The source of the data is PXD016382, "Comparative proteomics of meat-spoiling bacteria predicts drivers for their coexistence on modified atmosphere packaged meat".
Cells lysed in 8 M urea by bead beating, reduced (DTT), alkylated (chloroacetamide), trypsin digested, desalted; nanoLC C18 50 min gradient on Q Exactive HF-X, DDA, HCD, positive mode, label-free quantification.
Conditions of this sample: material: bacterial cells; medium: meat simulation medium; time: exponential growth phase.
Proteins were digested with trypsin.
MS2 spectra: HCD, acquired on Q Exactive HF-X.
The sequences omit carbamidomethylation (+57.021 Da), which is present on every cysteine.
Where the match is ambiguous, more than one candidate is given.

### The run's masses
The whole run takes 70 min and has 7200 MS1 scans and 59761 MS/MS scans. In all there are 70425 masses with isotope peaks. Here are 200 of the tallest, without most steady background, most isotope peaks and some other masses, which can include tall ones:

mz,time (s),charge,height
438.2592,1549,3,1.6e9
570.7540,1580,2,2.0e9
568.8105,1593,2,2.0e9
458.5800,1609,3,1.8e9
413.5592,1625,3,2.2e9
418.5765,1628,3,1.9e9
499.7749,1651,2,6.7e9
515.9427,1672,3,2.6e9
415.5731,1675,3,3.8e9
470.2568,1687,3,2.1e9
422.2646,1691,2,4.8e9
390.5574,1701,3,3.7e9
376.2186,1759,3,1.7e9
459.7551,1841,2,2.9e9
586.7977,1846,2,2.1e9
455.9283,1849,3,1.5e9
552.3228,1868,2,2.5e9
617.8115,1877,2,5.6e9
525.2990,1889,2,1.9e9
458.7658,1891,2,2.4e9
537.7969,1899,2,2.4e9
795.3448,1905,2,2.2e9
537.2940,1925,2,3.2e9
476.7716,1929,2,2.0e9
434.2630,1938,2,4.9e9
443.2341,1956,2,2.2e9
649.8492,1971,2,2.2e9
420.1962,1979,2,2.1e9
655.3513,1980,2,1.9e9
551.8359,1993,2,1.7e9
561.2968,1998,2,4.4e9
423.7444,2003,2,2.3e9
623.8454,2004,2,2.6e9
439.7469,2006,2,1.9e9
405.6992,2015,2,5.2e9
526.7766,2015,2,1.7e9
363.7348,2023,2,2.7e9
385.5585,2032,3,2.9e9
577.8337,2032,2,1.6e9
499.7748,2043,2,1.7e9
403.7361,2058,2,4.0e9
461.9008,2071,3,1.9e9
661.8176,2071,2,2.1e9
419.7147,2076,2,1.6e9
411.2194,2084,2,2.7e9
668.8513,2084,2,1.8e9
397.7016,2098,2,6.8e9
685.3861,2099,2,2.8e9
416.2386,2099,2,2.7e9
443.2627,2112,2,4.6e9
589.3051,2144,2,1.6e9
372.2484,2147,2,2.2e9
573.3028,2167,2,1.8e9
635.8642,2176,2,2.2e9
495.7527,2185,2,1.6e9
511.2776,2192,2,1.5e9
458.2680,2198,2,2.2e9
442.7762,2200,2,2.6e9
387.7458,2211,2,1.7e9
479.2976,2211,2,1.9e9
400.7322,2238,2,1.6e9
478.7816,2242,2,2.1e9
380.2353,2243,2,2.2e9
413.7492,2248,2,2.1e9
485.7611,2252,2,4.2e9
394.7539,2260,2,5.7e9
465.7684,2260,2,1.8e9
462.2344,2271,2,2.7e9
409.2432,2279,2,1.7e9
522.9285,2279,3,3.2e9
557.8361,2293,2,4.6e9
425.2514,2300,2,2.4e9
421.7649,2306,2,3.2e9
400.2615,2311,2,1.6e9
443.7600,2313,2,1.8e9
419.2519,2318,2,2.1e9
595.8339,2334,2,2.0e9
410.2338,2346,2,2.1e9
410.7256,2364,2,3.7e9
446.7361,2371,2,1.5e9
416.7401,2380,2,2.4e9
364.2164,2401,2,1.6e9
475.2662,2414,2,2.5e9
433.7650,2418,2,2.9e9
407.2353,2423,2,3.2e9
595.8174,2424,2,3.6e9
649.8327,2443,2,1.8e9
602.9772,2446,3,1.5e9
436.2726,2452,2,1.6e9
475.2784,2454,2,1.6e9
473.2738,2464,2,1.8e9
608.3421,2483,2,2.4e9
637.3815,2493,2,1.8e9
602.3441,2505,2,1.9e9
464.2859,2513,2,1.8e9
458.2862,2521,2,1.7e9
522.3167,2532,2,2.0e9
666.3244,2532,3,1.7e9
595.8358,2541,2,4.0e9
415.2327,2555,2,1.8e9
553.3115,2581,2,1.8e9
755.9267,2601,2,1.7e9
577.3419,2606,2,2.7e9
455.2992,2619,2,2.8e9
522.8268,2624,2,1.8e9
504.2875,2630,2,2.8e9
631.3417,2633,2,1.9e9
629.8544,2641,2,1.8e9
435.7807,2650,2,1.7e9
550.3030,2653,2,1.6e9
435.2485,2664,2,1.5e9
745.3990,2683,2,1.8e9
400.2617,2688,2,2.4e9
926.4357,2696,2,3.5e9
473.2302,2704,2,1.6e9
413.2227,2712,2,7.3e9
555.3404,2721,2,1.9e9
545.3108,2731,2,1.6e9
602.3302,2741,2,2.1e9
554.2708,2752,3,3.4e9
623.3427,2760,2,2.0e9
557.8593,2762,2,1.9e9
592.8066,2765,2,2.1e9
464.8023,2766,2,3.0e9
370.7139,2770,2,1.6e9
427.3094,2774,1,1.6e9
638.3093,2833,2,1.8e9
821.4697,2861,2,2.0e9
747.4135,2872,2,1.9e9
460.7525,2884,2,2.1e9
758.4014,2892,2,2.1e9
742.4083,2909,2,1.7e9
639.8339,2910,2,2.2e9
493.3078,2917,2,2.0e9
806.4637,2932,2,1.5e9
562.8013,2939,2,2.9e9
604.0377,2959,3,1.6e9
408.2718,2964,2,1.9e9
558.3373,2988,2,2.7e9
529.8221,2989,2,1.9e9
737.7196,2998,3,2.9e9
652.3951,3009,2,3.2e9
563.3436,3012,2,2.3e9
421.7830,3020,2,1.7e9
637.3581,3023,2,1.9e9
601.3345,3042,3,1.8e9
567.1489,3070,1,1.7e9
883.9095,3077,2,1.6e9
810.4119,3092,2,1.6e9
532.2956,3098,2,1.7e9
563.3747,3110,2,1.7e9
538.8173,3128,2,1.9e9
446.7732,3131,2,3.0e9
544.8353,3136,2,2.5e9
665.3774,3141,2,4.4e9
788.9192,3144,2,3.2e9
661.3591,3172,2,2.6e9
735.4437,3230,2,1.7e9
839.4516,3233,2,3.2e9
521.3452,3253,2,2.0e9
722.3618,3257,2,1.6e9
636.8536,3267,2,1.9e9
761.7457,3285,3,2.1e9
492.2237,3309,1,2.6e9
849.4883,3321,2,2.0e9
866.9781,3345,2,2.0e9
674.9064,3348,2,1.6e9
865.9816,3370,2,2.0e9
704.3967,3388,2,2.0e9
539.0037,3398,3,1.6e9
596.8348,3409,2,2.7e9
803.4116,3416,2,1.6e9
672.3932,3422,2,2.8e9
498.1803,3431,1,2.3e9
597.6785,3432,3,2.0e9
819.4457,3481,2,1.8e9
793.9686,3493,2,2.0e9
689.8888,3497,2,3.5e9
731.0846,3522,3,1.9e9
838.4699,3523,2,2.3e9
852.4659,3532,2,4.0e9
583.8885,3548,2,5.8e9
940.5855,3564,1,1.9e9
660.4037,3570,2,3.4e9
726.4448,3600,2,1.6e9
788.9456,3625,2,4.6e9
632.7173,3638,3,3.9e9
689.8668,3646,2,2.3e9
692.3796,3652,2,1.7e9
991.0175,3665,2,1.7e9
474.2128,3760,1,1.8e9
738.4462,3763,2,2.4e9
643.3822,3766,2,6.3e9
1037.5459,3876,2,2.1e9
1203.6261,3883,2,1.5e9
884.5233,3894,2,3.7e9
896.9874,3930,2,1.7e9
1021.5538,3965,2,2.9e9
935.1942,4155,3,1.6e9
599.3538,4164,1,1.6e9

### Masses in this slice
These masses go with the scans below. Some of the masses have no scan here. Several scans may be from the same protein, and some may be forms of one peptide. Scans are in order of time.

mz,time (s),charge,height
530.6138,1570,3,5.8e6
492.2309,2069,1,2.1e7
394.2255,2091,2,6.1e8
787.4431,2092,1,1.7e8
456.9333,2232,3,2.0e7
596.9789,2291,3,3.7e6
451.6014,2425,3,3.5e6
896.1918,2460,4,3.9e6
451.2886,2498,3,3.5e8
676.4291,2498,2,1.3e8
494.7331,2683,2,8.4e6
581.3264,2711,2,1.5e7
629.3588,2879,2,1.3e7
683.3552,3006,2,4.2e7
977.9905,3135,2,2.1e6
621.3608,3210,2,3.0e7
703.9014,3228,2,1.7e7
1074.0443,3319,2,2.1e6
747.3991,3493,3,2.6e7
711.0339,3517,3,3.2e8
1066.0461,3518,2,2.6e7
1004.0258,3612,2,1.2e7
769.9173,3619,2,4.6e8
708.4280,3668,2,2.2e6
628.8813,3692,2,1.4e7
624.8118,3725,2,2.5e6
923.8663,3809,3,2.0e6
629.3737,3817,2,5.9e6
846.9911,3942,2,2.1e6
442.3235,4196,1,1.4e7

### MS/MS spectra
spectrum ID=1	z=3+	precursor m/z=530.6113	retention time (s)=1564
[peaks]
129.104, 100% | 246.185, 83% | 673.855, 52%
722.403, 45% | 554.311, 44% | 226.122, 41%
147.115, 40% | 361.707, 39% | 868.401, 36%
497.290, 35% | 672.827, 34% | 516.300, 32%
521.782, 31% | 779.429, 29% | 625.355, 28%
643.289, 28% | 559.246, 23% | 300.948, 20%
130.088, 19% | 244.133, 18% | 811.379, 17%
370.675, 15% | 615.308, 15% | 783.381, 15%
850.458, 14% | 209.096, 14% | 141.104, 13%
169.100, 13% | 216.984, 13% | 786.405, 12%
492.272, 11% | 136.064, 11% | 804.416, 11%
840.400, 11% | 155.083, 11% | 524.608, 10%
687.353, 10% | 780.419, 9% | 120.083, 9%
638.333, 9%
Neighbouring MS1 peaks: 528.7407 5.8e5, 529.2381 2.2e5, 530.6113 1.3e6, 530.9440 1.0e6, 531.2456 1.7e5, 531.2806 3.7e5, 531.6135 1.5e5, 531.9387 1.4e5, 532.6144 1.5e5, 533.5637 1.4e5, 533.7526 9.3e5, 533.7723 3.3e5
Best hit: unidentified

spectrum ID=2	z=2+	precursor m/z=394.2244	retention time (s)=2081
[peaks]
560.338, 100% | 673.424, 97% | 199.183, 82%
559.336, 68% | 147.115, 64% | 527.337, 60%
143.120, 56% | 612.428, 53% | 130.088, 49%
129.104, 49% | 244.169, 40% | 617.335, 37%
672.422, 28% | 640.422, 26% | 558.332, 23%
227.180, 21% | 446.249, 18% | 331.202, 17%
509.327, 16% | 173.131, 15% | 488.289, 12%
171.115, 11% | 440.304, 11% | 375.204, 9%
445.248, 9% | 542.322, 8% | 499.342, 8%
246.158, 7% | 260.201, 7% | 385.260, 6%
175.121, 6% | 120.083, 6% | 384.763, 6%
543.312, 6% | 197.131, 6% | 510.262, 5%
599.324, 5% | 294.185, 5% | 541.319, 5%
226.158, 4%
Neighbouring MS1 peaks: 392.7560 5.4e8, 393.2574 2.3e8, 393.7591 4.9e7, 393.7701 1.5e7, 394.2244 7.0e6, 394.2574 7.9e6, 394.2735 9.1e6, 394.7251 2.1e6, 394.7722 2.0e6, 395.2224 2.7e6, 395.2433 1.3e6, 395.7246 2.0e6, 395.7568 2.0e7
Best hit: GIELEAR
Probability: 85%
Labelled peaks:
175.121,y1 +R
246.158,y2 +A
375.204,y3 +E
488.289,y4 +L
617.335,y5 +E
171.115,b2 +GI
599.324,y5-H2O
143.120,a2

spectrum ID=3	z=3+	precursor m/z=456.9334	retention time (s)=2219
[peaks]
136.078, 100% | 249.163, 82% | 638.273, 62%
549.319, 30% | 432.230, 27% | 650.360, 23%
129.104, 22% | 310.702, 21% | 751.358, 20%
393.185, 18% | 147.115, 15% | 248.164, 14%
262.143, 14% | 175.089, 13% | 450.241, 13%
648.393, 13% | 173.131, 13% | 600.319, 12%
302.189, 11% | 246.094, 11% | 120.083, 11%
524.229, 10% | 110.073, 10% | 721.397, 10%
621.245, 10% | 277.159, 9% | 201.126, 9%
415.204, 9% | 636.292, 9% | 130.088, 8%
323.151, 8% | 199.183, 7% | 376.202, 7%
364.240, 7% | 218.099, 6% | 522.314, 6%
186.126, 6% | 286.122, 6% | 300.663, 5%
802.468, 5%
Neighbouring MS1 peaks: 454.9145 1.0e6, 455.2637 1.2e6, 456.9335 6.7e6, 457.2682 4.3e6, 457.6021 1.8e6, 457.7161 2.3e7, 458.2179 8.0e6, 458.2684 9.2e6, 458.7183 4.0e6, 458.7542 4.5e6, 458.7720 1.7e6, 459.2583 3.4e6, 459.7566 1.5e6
Best hit: LIHGQVATVW(ox)TK
Probability: 90%
Labelled peaks:
147.115,y1 +K
248.164,y2 +T
450.241,y3 +W(ox)
650.360,y5 +TV
721.397,y6 +A
364.240,b3 +LIH
549.319,b5 +GQ
648.393,b6 +V
129.104,y1-H2O
130.088,y1-NH3
432.230,y3-H2O
802.468,b8-H2O
199.183,a2
323.151,int(HGQ)
110.073,Imm-H

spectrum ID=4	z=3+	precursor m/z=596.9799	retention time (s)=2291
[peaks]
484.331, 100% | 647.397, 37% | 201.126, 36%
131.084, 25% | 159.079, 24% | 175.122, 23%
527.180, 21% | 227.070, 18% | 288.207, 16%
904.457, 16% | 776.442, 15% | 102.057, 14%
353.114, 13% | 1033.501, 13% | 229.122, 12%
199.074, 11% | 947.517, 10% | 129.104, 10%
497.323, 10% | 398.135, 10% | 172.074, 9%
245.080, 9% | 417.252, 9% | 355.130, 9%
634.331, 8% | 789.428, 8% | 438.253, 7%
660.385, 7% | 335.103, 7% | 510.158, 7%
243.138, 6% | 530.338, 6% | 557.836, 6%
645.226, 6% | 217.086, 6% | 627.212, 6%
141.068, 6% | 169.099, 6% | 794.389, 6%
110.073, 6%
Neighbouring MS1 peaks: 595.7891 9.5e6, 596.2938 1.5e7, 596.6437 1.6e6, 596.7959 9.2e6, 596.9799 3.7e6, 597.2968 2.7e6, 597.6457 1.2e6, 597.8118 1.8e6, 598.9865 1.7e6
Best hit: none found

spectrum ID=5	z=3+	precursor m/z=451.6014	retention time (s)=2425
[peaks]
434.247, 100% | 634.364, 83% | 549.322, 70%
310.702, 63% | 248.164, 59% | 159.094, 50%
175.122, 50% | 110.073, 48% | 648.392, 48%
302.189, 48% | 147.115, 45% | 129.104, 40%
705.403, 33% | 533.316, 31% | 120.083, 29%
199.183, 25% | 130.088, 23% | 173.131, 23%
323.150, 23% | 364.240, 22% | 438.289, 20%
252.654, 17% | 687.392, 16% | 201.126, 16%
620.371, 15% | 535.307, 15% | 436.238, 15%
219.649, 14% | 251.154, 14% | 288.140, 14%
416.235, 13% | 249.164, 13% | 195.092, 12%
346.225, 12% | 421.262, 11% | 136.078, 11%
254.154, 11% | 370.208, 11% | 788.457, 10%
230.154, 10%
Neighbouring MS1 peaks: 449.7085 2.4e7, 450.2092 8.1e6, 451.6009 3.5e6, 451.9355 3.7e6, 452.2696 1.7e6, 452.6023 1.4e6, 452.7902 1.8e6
Against scan 3, this peptide measures about 16.00 Da lighter. The peaks in common include that scan's b3, b5, b6, y1 and y2. Shifted by that mass: scan 3's y3 to 434.247, y5 to 634.364, y6 to 705.403.
Best hit: LIHGQVATVWTK
Probability: 99%
Labelled peaks:
147.115,y1 +K
248.164,y2 +T
434.247,y3 +W
533.316,y4 +V
634.364,y5 +T
705.403,y6 +A
364.240,b3 +LIH
421.262,b4 +G
549.322,b5 +Q
648.392,b6 +V
129.104,y1-H2O
130.088,y1-NH3
230.154,y2-H2O
416.235,y3-H2O
687.392,y6-H2O
346.225,b3-H2O
199.183,a2
173.131,int(TV-CO)
195.092,int(HG)
201.126,int(TV)
251.154,int(IH)
288.140,int(WT)
323.150,int(HGQ)
436.238,int(IHGQ)
110.073,Imm-H
159.094,Imm-W

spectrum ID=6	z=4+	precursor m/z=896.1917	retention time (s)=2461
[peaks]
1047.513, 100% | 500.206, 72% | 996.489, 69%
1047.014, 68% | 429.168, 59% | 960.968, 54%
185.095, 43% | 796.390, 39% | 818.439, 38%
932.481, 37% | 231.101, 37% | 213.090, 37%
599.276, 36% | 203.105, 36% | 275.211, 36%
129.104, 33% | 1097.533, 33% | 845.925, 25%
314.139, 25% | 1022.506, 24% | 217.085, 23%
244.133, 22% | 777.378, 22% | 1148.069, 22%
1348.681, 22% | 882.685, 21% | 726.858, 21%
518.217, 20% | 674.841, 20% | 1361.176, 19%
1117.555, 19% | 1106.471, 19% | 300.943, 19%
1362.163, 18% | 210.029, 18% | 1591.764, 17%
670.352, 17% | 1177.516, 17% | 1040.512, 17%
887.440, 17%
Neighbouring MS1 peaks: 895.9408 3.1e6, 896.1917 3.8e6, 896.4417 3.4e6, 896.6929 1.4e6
Best hit: no peptide assigned

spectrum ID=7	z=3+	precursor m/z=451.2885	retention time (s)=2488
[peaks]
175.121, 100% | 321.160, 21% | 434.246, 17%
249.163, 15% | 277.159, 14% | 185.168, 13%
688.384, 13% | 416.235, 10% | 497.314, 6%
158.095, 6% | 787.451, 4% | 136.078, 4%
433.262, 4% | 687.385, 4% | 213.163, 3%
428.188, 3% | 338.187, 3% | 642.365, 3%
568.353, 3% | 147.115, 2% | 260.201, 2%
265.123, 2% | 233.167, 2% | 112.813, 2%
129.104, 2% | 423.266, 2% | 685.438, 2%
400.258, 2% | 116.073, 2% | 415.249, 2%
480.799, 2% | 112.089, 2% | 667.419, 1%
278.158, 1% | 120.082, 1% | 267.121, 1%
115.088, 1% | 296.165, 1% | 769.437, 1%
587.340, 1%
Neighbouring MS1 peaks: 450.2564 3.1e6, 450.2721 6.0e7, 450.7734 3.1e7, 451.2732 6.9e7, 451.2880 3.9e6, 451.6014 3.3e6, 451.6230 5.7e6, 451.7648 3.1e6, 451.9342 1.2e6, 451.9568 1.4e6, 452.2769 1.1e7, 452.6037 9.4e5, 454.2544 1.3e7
Best hit: KTLLTQVAPPGVK
Probability: 90%
Labelled peaks:
147.115,y1 +K
400.258,y4 +PGV
497.314,y5 +P
249.163,y5++
568.353,y6 +A
667.419,y7 +V
685.438,b6
129.104,y1-H2O

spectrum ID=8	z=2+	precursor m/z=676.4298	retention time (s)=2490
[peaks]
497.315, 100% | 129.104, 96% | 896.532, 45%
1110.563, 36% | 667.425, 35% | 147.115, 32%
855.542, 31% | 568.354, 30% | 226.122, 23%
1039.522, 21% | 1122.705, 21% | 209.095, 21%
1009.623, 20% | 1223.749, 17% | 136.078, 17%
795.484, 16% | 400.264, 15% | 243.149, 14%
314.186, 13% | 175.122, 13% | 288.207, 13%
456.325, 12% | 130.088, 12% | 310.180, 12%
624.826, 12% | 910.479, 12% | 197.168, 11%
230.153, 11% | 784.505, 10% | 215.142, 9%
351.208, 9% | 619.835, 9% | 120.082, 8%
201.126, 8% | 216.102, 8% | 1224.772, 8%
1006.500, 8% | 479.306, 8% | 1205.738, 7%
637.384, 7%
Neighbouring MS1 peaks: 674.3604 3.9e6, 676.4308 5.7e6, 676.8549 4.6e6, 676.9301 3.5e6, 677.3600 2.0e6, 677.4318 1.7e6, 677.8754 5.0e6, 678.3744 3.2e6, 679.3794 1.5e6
Same neutral mass as scan 7, at another charge and at about the same time. Recurring here: scan 7's y1, y4, y5, y6 and y7.
Best hit: KTLLTQVAPPGVK
Probability: 99%
Labelled peaks:
147.115,y1 +K
400.264,y4 +PGV
497.315,y5 +P
568.354,y6 +A
667.425,y7 +V
795.484,y8 +Q
896.532,y9 +T
1009.623,y10 +L
1122.705,y11 +L
1223.749,y12 +T
230.153,b2 +KT
456.325,b4 +LL
784.505,b7 +TQV
855.542,b8 +A
1205.738,b12
129.104,y1-H2O
130.088,y1-NH3
215.142,int(TL)
351.208,int(PPGV)
Looks chimeric with: NKAEAWETLYK [z=2] - b2 243.149, y2 310.180, b3 314.186, y7 910.479, y8 1039.522, y9 1110.563

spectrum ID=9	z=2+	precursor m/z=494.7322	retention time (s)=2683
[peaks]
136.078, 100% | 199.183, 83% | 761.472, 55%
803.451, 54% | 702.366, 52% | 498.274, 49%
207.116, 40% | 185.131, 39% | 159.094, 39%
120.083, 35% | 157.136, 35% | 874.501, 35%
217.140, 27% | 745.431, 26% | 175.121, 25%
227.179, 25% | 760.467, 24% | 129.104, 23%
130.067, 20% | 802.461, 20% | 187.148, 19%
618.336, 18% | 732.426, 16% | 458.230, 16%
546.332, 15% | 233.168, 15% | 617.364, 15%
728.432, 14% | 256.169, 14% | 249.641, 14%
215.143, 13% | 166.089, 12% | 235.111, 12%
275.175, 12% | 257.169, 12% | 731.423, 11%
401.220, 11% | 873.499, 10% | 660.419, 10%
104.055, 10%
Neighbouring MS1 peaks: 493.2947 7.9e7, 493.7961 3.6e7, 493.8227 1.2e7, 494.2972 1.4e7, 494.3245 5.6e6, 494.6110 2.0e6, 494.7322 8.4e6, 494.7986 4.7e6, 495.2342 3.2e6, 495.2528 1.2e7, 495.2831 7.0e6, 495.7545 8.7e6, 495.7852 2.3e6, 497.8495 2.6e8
Best hit: no peptide assigned

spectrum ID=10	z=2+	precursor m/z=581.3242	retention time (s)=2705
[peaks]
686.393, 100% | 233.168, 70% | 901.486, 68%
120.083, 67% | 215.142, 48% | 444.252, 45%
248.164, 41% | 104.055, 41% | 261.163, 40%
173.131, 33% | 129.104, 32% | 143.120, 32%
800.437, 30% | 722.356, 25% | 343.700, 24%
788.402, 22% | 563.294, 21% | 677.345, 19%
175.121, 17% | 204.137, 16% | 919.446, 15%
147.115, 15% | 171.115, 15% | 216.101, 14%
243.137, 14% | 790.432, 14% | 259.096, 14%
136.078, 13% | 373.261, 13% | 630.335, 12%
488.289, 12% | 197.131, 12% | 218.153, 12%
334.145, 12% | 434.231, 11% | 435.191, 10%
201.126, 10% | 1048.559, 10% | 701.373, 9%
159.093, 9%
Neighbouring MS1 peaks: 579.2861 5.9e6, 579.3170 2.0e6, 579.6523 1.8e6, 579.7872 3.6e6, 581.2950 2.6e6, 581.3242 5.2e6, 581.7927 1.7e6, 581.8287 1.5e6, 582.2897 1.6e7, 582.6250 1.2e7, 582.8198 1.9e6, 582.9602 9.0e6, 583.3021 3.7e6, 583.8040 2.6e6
Best hit: LFTNPTDVVR
Probability: 99%
Labelled peaks:
175.121,y1 +R
373.261,y3 +VV
488.289,y4 +D
686.393,y6 +PT
343.700,y6++
800.437,y7 +N
901.486,y8 +T
1048.559,y9 +F
261.163,b2 +LF
233.168,a2
216.101,int(TN)
120.083,Imm-F

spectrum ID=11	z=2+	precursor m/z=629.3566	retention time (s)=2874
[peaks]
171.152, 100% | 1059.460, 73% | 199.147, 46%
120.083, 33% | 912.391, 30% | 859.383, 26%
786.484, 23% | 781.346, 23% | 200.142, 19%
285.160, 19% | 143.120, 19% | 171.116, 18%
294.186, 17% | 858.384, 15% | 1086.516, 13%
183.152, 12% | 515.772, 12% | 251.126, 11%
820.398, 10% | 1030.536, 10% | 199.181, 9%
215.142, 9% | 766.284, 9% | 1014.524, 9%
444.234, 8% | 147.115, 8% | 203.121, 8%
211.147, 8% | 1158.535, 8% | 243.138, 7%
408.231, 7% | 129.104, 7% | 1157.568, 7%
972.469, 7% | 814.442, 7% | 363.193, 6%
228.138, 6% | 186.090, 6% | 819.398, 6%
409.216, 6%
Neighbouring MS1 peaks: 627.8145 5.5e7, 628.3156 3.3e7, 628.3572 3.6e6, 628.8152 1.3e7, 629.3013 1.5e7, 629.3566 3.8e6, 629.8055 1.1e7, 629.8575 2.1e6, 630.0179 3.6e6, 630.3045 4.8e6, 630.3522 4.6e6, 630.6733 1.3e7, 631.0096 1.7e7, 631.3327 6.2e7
Best hit: GPM(ox)GLPQLTSIK
Probability: 60%
Labelled peaks:
147.115,y1 +K
786.484,y7

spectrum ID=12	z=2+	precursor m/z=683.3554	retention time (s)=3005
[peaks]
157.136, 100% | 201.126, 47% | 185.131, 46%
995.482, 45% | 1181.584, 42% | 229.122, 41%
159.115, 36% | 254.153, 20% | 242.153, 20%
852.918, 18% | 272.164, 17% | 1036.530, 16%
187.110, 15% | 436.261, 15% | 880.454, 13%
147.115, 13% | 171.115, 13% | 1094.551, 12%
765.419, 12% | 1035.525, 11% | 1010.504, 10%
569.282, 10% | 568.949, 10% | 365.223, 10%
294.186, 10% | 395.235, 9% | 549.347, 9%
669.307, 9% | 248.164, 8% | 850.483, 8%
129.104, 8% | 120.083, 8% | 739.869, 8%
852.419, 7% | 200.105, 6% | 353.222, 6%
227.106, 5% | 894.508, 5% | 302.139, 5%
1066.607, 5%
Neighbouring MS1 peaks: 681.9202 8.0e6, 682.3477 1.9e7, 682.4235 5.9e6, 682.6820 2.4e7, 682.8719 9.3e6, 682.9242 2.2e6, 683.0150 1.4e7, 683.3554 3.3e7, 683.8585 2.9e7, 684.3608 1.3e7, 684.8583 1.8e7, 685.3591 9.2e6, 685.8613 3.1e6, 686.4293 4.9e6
Best hit: AISVDDTDIAAFK
Probability: 99%
Labelled peaks:
147.115,y1 +K
294.186,y2 +F
365.223,y3 +A
436.261,y4 +A
549.347,y5 +I
765.419,y7 +TD
880.454,y8 +D
995.482,y9 +D
1094.551,y10 +V
1181.584,y11 +S
185.131,b2 +AI
272.164,b3 +S
129.104,y1-H2O
254.153,b3-H2O
353.222,b4-H2O
157.136,a2
159.115,int(SV-CO)
187.110,int(SV)
201.126,int(IS)
229.122,int(DI)
302.139,int(SVD)
120.083,Imm-F

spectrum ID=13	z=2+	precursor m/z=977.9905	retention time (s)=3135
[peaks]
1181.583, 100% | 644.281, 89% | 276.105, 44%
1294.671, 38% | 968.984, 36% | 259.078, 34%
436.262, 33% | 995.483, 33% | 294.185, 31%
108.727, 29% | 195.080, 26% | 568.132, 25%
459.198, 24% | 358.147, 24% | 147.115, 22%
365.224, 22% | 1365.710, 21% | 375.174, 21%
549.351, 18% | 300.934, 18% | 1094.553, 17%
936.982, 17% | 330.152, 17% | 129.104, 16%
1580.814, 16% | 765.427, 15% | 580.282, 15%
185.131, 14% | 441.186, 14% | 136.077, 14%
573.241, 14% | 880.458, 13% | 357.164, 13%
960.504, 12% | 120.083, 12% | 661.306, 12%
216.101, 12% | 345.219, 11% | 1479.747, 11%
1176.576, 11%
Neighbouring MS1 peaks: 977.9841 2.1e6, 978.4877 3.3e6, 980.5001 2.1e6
Relative to scan 12, this peptide measures about 589.27 Da heavier. The peaks in common include that scan's y3, y4, y5, y7, y8, y9, y10 and y11.
Best hit: QM(ox)VTNAISVDDTDIAAFK
Probability: 99%
Labelled peaks:
147.115,y1 +K
294.185,y2 +F
365.224,y3 +A
436.262,y4 +A
549.351,y5 +I
765.427,y7 +TD
880.458,y8 +D
995.483,y9 +D
1094.553,y10 +V
1181.583,y11 +S
1294.671,y12 +I
1365.710,y13 +A
1479.747,y14 +N
1580.814,y15 +T
276.105,b2 +QM(ox)
375.174,b3 +V
661.306,b6 +TNA
960.504,b9 +ISV
129.104,y1-H2O
259.078,b2-NH3
357.164,b3-H2O
358.147,b3-NH3
459.198,b4-NH3
573.241,b5-NH3
644.281,b6-NH3
968.984,parent-H2O++
185.131,int(AI)
216.101,int(TN)
120.083,Imm-F

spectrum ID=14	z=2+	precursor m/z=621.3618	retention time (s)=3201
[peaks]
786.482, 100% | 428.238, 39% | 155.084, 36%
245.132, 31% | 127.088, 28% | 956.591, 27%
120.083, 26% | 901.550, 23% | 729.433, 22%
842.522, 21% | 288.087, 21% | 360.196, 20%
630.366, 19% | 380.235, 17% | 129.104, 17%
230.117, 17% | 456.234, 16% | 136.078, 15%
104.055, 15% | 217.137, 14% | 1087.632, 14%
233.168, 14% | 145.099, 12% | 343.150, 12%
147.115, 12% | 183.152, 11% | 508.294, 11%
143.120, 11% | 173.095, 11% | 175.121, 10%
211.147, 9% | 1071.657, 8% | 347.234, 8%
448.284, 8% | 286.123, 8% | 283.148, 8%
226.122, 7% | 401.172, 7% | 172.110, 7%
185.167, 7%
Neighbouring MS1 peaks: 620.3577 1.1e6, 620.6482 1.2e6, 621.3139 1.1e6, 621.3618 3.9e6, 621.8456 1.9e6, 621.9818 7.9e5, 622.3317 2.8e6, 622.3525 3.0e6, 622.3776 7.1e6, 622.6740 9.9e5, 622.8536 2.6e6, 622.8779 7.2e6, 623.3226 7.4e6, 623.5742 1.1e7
Best hit: GPMGLPQLTSIK
Probability: 99%
Labelled peaks:
147.115,y1 +K
347.234,y3 +SI
448.284,y4 +T
786.482,y7 +PQL
956.591,y9 +GL
1087.632,y10 +M
155.084,b2 +GP
286.123,b3 +M
343.150,b4 +G
456.234,b5 +L
129.104,y1-H2O
127.088,a2
428.238,a5
104.055,Imm-M

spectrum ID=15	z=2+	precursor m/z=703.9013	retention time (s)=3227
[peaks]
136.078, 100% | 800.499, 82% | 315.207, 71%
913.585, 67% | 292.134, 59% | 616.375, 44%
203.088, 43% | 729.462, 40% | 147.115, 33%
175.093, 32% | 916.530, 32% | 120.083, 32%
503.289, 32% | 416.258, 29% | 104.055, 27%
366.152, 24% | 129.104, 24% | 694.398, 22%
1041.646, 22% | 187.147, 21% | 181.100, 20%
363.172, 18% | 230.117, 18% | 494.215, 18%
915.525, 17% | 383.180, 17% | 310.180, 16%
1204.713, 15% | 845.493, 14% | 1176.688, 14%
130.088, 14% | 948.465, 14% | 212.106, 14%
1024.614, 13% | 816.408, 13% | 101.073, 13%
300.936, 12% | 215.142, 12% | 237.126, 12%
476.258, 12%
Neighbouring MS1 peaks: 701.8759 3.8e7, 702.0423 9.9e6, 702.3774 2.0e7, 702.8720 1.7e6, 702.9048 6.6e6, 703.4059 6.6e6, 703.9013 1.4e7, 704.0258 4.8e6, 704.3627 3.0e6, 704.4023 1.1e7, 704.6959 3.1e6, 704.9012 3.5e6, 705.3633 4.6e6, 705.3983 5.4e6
Best hit: MAYQLAILSTPAK
Probability: 99%
Labelled peaks:
147.115,y1 +K
315.207,y3 +PA
416.258,y4 +T
503.289,y5 +S
616.375,y6 +L
729.462,y7 +I
800.499,y8 +A
913.585,y9 +L
1041.646,y10 +Q
1204.713,y11 +Y
203.088,b2 +MA
366.152,b3 +Y
494.215,b4 +Q
129.104,y1-H2O
130.088,y1-NH3
1024.614,y10-NH3
175.093,a2
292.134,int(YQ)
363.172,int(AYQ)
476.258,int(AYQL)
101.073,Imm-Q
104.055,Imm-M
136.078,Imm-Y

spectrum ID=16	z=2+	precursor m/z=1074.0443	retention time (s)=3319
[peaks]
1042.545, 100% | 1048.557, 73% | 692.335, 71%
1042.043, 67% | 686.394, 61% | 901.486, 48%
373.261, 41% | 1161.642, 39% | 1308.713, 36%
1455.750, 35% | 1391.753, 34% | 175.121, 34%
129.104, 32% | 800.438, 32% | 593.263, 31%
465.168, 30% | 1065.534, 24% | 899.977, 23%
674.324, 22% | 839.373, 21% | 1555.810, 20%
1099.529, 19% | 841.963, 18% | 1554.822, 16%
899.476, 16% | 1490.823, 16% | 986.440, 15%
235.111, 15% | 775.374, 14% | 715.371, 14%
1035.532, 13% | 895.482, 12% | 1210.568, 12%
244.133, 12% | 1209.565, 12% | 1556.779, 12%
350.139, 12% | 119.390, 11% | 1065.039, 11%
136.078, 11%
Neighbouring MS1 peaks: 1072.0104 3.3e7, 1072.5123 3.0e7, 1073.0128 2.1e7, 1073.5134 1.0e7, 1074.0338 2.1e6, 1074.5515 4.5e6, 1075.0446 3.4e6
Relative to scan 10, this peptide measures about 985.44 Da heavier. Recurring here: that scan's y1, y3, y6, y7, y8 and y9.
Best hit: YADDKVM(ox)FLFTNPTDVVR
Probability: 99%
Labelled peaks:
175.121,y1 +R
373.261,y3 +VV
686.394,y6 +PTD
800.438,y7 +N
901.486,y8 +T
1048.557,y9 +F
1161.642,y10 +L
1308.713,y11 +F
1455.750,y12 +M(ox)
1554.822,y13 +V
841.963,y14++ +K
899.476,y15++ +D
235.111,b2 +YA
350.139,b3 +D
465.168,b4 +D
593.263,b5 +K
692.335,b6 +V
839.373,b7 +M(ox)
986.440,b8 +F
1099.529,b9 +L
674.324,b11++ +FT
1391.753,y12-CH4SO
1490.823,y13-CH4SO
775.374,b7-CH4SO
1035.532,b9-CH4SO
1042.043,parent-CH4SO++
1065.039,parent-H2O++
1065.534,parent-NH3++
244.133,int(DK)
136.078,Imm-Y
899.977,y15++ iso1
1042.545,parent-CH4SO++ iso1

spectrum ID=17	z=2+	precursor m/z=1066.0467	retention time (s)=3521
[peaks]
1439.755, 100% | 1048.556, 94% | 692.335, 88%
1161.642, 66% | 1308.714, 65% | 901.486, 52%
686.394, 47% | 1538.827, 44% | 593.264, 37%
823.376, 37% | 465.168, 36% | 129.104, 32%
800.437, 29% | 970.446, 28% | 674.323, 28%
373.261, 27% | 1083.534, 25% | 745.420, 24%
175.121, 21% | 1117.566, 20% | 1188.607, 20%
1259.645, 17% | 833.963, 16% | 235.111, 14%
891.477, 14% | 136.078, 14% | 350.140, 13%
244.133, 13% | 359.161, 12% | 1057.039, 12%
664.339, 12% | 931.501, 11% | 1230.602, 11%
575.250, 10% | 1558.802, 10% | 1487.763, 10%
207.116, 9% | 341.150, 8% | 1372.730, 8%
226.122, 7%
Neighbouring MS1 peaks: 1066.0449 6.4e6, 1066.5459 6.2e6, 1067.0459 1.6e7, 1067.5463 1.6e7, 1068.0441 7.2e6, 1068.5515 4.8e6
Relative to scan 16, this peptide measures about 16.00 Da lighter. The peaks in common include scan 16's y1, y3, y6, y7, y8, y9, y10 and y11. Shifted by that mass: scan 16's b7 to 823.376, b8 to 970.446, b9 to 1083.534, y12 to 1439.755, y13 to 1538.827.
Best hit: YADDKVMFLFTNPTDVVR
Probability: 99%
Labelled peaks:
175.121,y1 +R
373.261,y3 +VV
686.394,y6 +PTD
800.437,y7 +N
901.486,y8 +T
1048.556,y9 +F
1161.642,y10 +L
1308.714,y11 +F
1439.755,y12 +M
1538.827,y13 +V
833.963,y14++ +K
891.477,y15++ +D
235.111,b2 +YA
350.140,b3 +D
465.168,b4 +D
593.264,b5 +K
692.335,b6 +V
823.376,b7 +M
970.446,b8 +F
1083.534,b9 +L
1230.602,b10 +F
575.250,b5-H2O
674.323,b6-H2O
207.116,a2
664.339,a6
1057.039,parent-H2O++
244.133,int(DK)
359.161,int(DDK)
136.078,Imm-Y

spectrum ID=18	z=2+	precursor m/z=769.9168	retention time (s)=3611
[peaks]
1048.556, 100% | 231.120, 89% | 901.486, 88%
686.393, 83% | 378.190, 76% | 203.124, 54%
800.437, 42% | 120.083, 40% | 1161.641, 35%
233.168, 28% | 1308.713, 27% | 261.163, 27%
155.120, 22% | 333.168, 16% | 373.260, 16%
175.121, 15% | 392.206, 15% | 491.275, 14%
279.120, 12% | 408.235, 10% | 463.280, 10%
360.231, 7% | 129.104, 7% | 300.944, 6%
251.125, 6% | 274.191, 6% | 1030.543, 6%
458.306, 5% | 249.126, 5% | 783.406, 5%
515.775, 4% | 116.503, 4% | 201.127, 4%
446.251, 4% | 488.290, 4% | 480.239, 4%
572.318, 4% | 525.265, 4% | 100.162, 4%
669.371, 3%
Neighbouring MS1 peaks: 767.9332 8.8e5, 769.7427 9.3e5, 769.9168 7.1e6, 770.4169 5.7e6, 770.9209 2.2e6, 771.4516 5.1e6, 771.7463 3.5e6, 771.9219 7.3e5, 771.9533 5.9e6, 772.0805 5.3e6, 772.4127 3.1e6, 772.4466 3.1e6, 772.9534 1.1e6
Against scan 10, this peptide measures about 377.19 Da heavier. The peaks in common include scan 10's y1, y3, y4, y6, y7, y8 and y9.
Best hit: VMFLFTNPTDVVR
Probability: 99%
Labelled peaks:
175.121,y1 +R
274.191,y2 +V
373.260,y3 +V
488.290,y4 +D
686.393,y6 +PT
800.437,y7 +N
901.486,y8 +T
1048.556,y9 +F
1161.641,y10 +L
1308.713,y11 +F
231.120,b2 +VM
378.190,b3 +F
491.275,b4 +L
669.371,y6-NH3
783.406,y7-NH3
392.206,y7-NH3++
1030.543,y9-H2O
515.775,y9-H2O++
572.318,y10-H2O++
203.124,a2
463.280,a4
233.168,int(FL-CO)
249.126,int(FT)
251.125,int(MF-CO)
261.163,int(FL)
279.120,int(MF)
408.235,int(FLF)
120.083,Imm-F

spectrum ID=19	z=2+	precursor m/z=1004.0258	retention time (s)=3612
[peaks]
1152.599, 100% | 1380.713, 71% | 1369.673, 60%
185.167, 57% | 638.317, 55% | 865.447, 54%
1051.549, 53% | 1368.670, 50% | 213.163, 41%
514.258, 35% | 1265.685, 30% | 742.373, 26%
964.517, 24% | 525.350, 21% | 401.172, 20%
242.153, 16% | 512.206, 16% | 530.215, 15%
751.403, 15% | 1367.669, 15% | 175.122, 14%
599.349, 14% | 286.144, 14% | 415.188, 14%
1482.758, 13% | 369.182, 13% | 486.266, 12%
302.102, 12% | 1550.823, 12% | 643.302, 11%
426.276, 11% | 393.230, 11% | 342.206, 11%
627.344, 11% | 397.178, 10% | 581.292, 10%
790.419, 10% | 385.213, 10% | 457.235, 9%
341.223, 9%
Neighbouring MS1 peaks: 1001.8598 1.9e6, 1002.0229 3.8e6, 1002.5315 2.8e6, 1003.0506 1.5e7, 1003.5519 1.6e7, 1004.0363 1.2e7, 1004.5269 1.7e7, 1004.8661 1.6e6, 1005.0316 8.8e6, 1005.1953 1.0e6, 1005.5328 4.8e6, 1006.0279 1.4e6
Best hit: VIEDGIDITSVNIGGMAFR
Probability: 99%
Labelled peaks:
175.122,y1 +R
393.230,y3 +AF
581.292,y5 +GM
638.317,y6 +G
751.403,y7 +I
865.447,y8 +N
964.517,y9 +V
1051.549,y10 +S
1152.599,y11 +T
1265.685,y12 +I
1380.713,y13 +D
1550.823,y15 +GI
213.163,b2 +VI
342.206,b3 +E
457.235,b4 +D
514.258,b5 +G
627.344,b6 +I
742.373,b7 +D
185.167,a2
486.266,a5
599.349,a6
286.144,int(DGI)
302.102,int(EDG)
401.172,int(DGID)
415.188,int(IEDG)

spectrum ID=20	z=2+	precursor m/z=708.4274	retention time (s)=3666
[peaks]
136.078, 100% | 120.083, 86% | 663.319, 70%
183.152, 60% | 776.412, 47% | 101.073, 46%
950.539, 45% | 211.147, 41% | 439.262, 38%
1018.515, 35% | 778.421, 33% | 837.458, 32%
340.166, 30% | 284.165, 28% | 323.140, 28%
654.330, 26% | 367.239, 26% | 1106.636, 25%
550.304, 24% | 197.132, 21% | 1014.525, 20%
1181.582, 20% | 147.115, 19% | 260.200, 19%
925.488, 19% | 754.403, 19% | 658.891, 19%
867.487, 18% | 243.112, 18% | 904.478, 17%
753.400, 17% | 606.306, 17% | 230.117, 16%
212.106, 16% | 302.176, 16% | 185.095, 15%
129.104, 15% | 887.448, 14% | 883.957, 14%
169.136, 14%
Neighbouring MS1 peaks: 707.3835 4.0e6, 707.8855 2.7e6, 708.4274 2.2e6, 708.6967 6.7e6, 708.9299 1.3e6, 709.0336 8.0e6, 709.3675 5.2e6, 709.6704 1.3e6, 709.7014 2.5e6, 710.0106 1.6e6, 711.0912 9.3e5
Best hit: VPLGVIGIIYESR
Probability: 99%
Labelled peaks:
837.458,y7
950.539,y8 +I
1106.636,y10 +GV
658.891,y12++ +PL
197.132,b2 +VP
367.239,b4 +LG
169.136,a2
136.078,Imm-Y

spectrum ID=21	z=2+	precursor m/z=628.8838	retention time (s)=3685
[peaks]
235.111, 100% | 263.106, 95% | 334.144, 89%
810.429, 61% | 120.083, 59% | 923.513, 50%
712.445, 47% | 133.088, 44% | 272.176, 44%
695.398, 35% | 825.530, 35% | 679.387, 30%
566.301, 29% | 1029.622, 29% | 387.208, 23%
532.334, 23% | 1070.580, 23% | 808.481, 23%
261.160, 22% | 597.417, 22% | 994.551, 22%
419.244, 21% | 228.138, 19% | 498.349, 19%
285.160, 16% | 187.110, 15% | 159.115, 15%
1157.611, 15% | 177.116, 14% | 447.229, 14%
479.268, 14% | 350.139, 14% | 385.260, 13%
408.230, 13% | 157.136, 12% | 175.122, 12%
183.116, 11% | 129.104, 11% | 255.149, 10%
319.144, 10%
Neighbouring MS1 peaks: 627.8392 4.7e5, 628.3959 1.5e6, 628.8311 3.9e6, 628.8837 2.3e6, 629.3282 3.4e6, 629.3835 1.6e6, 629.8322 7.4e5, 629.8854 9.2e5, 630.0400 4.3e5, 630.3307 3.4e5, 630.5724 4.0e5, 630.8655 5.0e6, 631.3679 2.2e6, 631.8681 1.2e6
Best hit: LNGFIDVLIPR
Probability: 99%
Labelled peaks:
175.122,y1 +R
272.176,y2 +P
385.260,y3 +I
498.349,y4 +L
597.417,y5 +V
712.445,y6 +D
825.530,y7 +I
1029.622,y9 +GF
228.138,b2 +LN
285.160,b3 +G
255.149,y2-NH3
319.144,int(NGF)
120.083,Imm-F
Looks chimeric with: DFAIMLSAFNK [z=2] - y2 261.160, b2 263.106, b3 334.144, y3 408.230, b4 447.229, y4 479.268, y5 566.301, y6 679.387, y7 810.429, y8 923.513, y9 994.551

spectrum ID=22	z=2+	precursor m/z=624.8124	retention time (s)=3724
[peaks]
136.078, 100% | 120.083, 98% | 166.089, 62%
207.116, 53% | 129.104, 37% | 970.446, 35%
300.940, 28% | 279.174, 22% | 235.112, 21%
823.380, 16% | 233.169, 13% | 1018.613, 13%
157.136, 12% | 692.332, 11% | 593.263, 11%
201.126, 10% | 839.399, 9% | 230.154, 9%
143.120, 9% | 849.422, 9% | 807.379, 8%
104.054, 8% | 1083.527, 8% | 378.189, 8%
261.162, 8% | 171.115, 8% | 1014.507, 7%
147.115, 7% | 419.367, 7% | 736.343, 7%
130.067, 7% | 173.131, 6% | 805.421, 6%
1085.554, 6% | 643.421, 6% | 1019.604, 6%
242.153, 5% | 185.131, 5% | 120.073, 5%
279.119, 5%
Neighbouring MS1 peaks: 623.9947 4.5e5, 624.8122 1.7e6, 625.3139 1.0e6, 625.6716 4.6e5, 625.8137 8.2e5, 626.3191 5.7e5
Relative to scan 17, this peptide measures about 882.47 Da lighter. The peaks in common include scan 17's b2, b5, b6, b7, b8 and b9. Moved by the same mass: scan 17's y9 to 166.089 (y1 here), y10 to 279.174 (y2 here).
Best hit: YADDKVMFLF
Probability: 99%
Labelled peaks:
166.089,y1 +F
279.174,y2 +L
1014.507,y8
1085.554,y9 +A
235.112,b2 +YA
593.263,b5 +DDK
692.332,b6 +V
823.380,b7 +M
970.446,b8 +F
1083.527,b9 +L
261.162,y2-H2O
207.116,a2
279.119,int(MF)
378.189,int(VMF)
104.054,Imm-M
120.083,Imm-F
136.078,Imm-Y

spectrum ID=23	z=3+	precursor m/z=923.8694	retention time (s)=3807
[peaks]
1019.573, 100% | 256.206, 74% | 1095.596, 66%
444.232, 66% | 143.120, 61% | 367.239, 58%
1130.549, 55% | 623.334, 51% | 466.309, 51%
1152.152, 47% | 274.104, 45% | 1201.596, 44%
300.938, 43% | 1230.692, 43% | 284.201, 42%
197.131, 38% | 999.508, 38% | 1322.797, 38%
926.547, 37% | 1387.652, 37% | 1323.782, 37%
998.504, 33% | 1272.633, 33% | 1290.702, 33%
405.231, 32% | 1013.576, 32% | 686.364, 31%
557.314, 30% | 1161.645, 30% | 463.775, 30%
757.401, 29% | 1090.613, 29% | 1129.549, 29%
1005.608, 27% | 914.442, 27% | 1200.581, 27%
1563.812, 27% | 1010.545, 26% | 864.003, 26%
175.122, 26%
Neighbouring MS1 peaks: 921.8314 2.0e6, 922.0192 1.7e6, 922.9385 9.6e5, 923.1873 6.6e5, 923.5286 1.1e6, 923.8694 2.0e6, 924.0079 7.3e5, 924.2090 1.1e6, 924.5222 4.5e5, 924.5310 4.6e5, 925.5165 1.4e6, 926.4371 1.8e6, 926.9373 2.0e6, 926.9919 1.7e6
Best hit: VPLGVIGIIYESRPNVTVDAAALCLK with an M+1 precursor
Probability: 60%
Labelled peaks:
1010.545,y18++
1095.596,y20++ +GI
197.131,b2 +VP
367.239,b4 +LG
466.309,b5 +V

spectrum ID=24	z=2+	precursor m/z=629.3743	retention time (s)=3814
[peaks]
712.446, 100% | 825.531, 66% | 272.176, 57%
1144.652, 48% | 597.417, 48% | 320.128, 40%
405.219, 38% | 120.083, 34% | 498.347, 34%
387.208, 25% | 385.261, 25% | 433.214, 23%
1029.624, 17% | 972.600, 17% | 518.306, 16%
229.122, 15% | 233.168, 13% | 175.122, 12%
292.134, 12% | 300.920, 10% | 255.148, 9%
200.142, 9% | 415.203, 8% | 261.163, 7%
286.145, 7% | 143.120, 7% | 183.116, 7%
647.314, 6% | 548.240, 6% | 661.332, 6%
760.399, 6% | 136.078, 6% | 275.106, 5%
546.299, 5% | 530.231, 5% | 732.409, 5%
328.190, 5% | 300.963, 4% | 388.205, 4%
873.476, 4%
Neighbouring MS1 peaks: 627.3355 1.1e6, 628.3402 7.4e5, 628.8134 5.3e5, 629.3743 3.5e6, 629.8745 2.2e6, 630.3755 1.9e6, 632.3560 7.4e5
Relative to scan 21, the neutral mass is about 0.98 Da heavier. Recurring here: that scan's y1, y2, y3, y4, y5, y6, y7 and y9. Moved by the same mass: that scan's b2 to 229.122, b3 to 286.145.
Best hit: LN(deam)GFIDVLIPR
Probability: 99%
Labelled peaks:
175.122,y1 +R
272.176,y2 +P
385.261,y3 +I
498.347,y4 +L
597.417,y5 +V
712.446,y6 +D
825.531,y7 +I
972.600,y8 +F
1029.624,y9 +G
1144.652,y10 +N(deam)
229.122,b2 +LN(deam)
286.145,b3 +G
433.214,b4 +F
546.299,b5 +I
661.332,b6 +D
760.399,b7 +V
873.476,b8 +L
255.148,y2-NH3
415.203,b4-H2O
405.219,a4
518.306,a5
233.168,int(FI-CO)
261.163,int(FI)
320.128,int(N(deam)GF)
328.190,int(IDV)
120.083,Imm-F

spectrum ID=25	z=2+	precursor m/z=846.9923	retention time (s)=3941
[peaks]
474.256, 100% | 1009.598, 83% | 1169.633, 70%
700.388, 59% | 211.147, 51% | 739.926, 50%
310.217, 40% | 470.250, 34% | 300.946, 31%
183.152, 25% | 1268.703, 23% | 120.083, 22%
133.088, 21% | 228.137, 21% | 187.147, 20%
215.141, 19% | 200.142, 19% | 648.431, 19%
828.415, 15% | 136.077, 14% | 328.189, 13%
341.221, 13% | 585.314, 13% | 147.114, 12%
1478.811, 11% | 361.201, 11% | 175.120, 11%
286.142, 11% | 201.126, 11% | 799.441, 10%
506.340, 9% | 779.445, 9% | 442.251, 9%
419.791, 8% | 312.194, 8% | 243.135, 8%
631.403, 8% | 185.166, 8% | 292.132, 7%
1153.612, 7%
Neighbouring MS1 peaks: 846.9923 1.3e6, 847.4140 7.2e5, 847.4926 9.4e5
Best hit: TLPLVCPLVPLEWR
Probability: 99%
Labelled peaks:
175.120,y1 +R
361.201,y2 +W
700.388,y5 +PLE
799.441,y6 +V
1009.598,y8 +PL
1169.633,y9 +C
585.314,y9++
1268.703,y10 +V
1478.811,y12 +PL
739.926,y12++
215.141,b2 +TL
312.194,b3 +P
506.340,b5-H2O
187.147,a2
183.152,int(LP-CO)
211.147,int(LP)
243.135,int(LE)
310.217,int(PLV)
470.250,int(PLVC)

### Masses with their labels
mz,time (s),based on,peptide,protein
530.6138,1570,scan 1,unassigned,-
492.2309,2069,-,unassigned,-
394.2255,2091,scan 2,GIELEAR,levE
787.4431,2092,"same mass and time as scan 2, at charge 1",GIELEAR,levE
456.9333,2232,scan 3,LIHGQVATVW(ox)TK,levE
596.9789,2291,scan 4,unassigned,-
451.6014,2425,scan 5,LIHGQVATVWTK,levE
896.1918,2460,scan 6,unassigned,-
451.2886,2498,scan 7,KTLLTQVAPPGVK,levE
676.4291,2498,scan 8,KTLLTQVAPPGVK,levE
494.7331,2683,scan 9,unassigned,-
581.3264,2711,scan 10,LFTNPTDVVR,levE
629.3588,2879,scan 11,GPM(ox)GLPQLTSIK (uncertain),"proA, if the peptide is right"
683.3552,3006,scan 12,AISVDDTDIAAFK,levE
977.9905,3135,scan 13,QM(ox)VTNAISVDDTDIAAFK,levE
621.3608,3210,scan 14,GPMGLPQLTSIK,proA
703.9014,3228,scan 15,MAYQLAILSTPAK,proA
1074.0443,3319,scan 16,YADDKVM(ox)FLFTNPTDVVR,levE
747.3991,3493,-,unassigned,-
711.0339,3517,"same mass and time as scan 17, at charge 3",YADDKVMFLFTNPTDVVR,levE
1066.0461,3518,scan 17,YADDKVMFLFTNPTDVVR,levE
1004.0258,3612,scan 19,VIEDGIDITSVNIGGMAFR,levE
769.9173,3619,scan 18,VMFLFTNPTDVVR,levE
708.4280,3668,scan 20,VPLGVIGIIYESR,proA
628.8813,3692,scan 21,LNGFIDVLIPR,proA
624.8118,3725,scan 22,YADDKVMFLF,levE
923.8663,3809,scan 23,VPLGVIGIIYESRPNVTVDAAALCLK with an M+1 precursor (uncertain),"proA, if the peptide is right"
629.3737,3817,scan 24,LN(deam)GFIDVLIPR,proA
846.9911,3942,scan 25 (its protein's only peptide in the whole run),TLPLVCPLVPLEWR,DUF393 domain-containing protein (A0A1D2K6U2) (rests on one peptide)
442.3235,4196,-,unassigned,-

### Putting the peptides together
- Scans 2, 3, 5, 7, 8, 10, 12, 13, 16, 17, 18, 19 and 22: 10 peptides of Fructose-specific PTS enzymes: IIB component (levE, A0A2X0QLZ7). These scans cover residues 12-23, 44-56, 74-110, 114-131 and 137-143 of its 161 residues.
- Scans 14, 15, 20, 21 and 24: 4 peptides of Gamma-glutamyl phosphate reductase (proA, A0A2X0QBY5). These scans cover residues 15-27, 113-125, 192-202 and 393-404 of its 415 residues. Scans 11 and 23 may belong here too.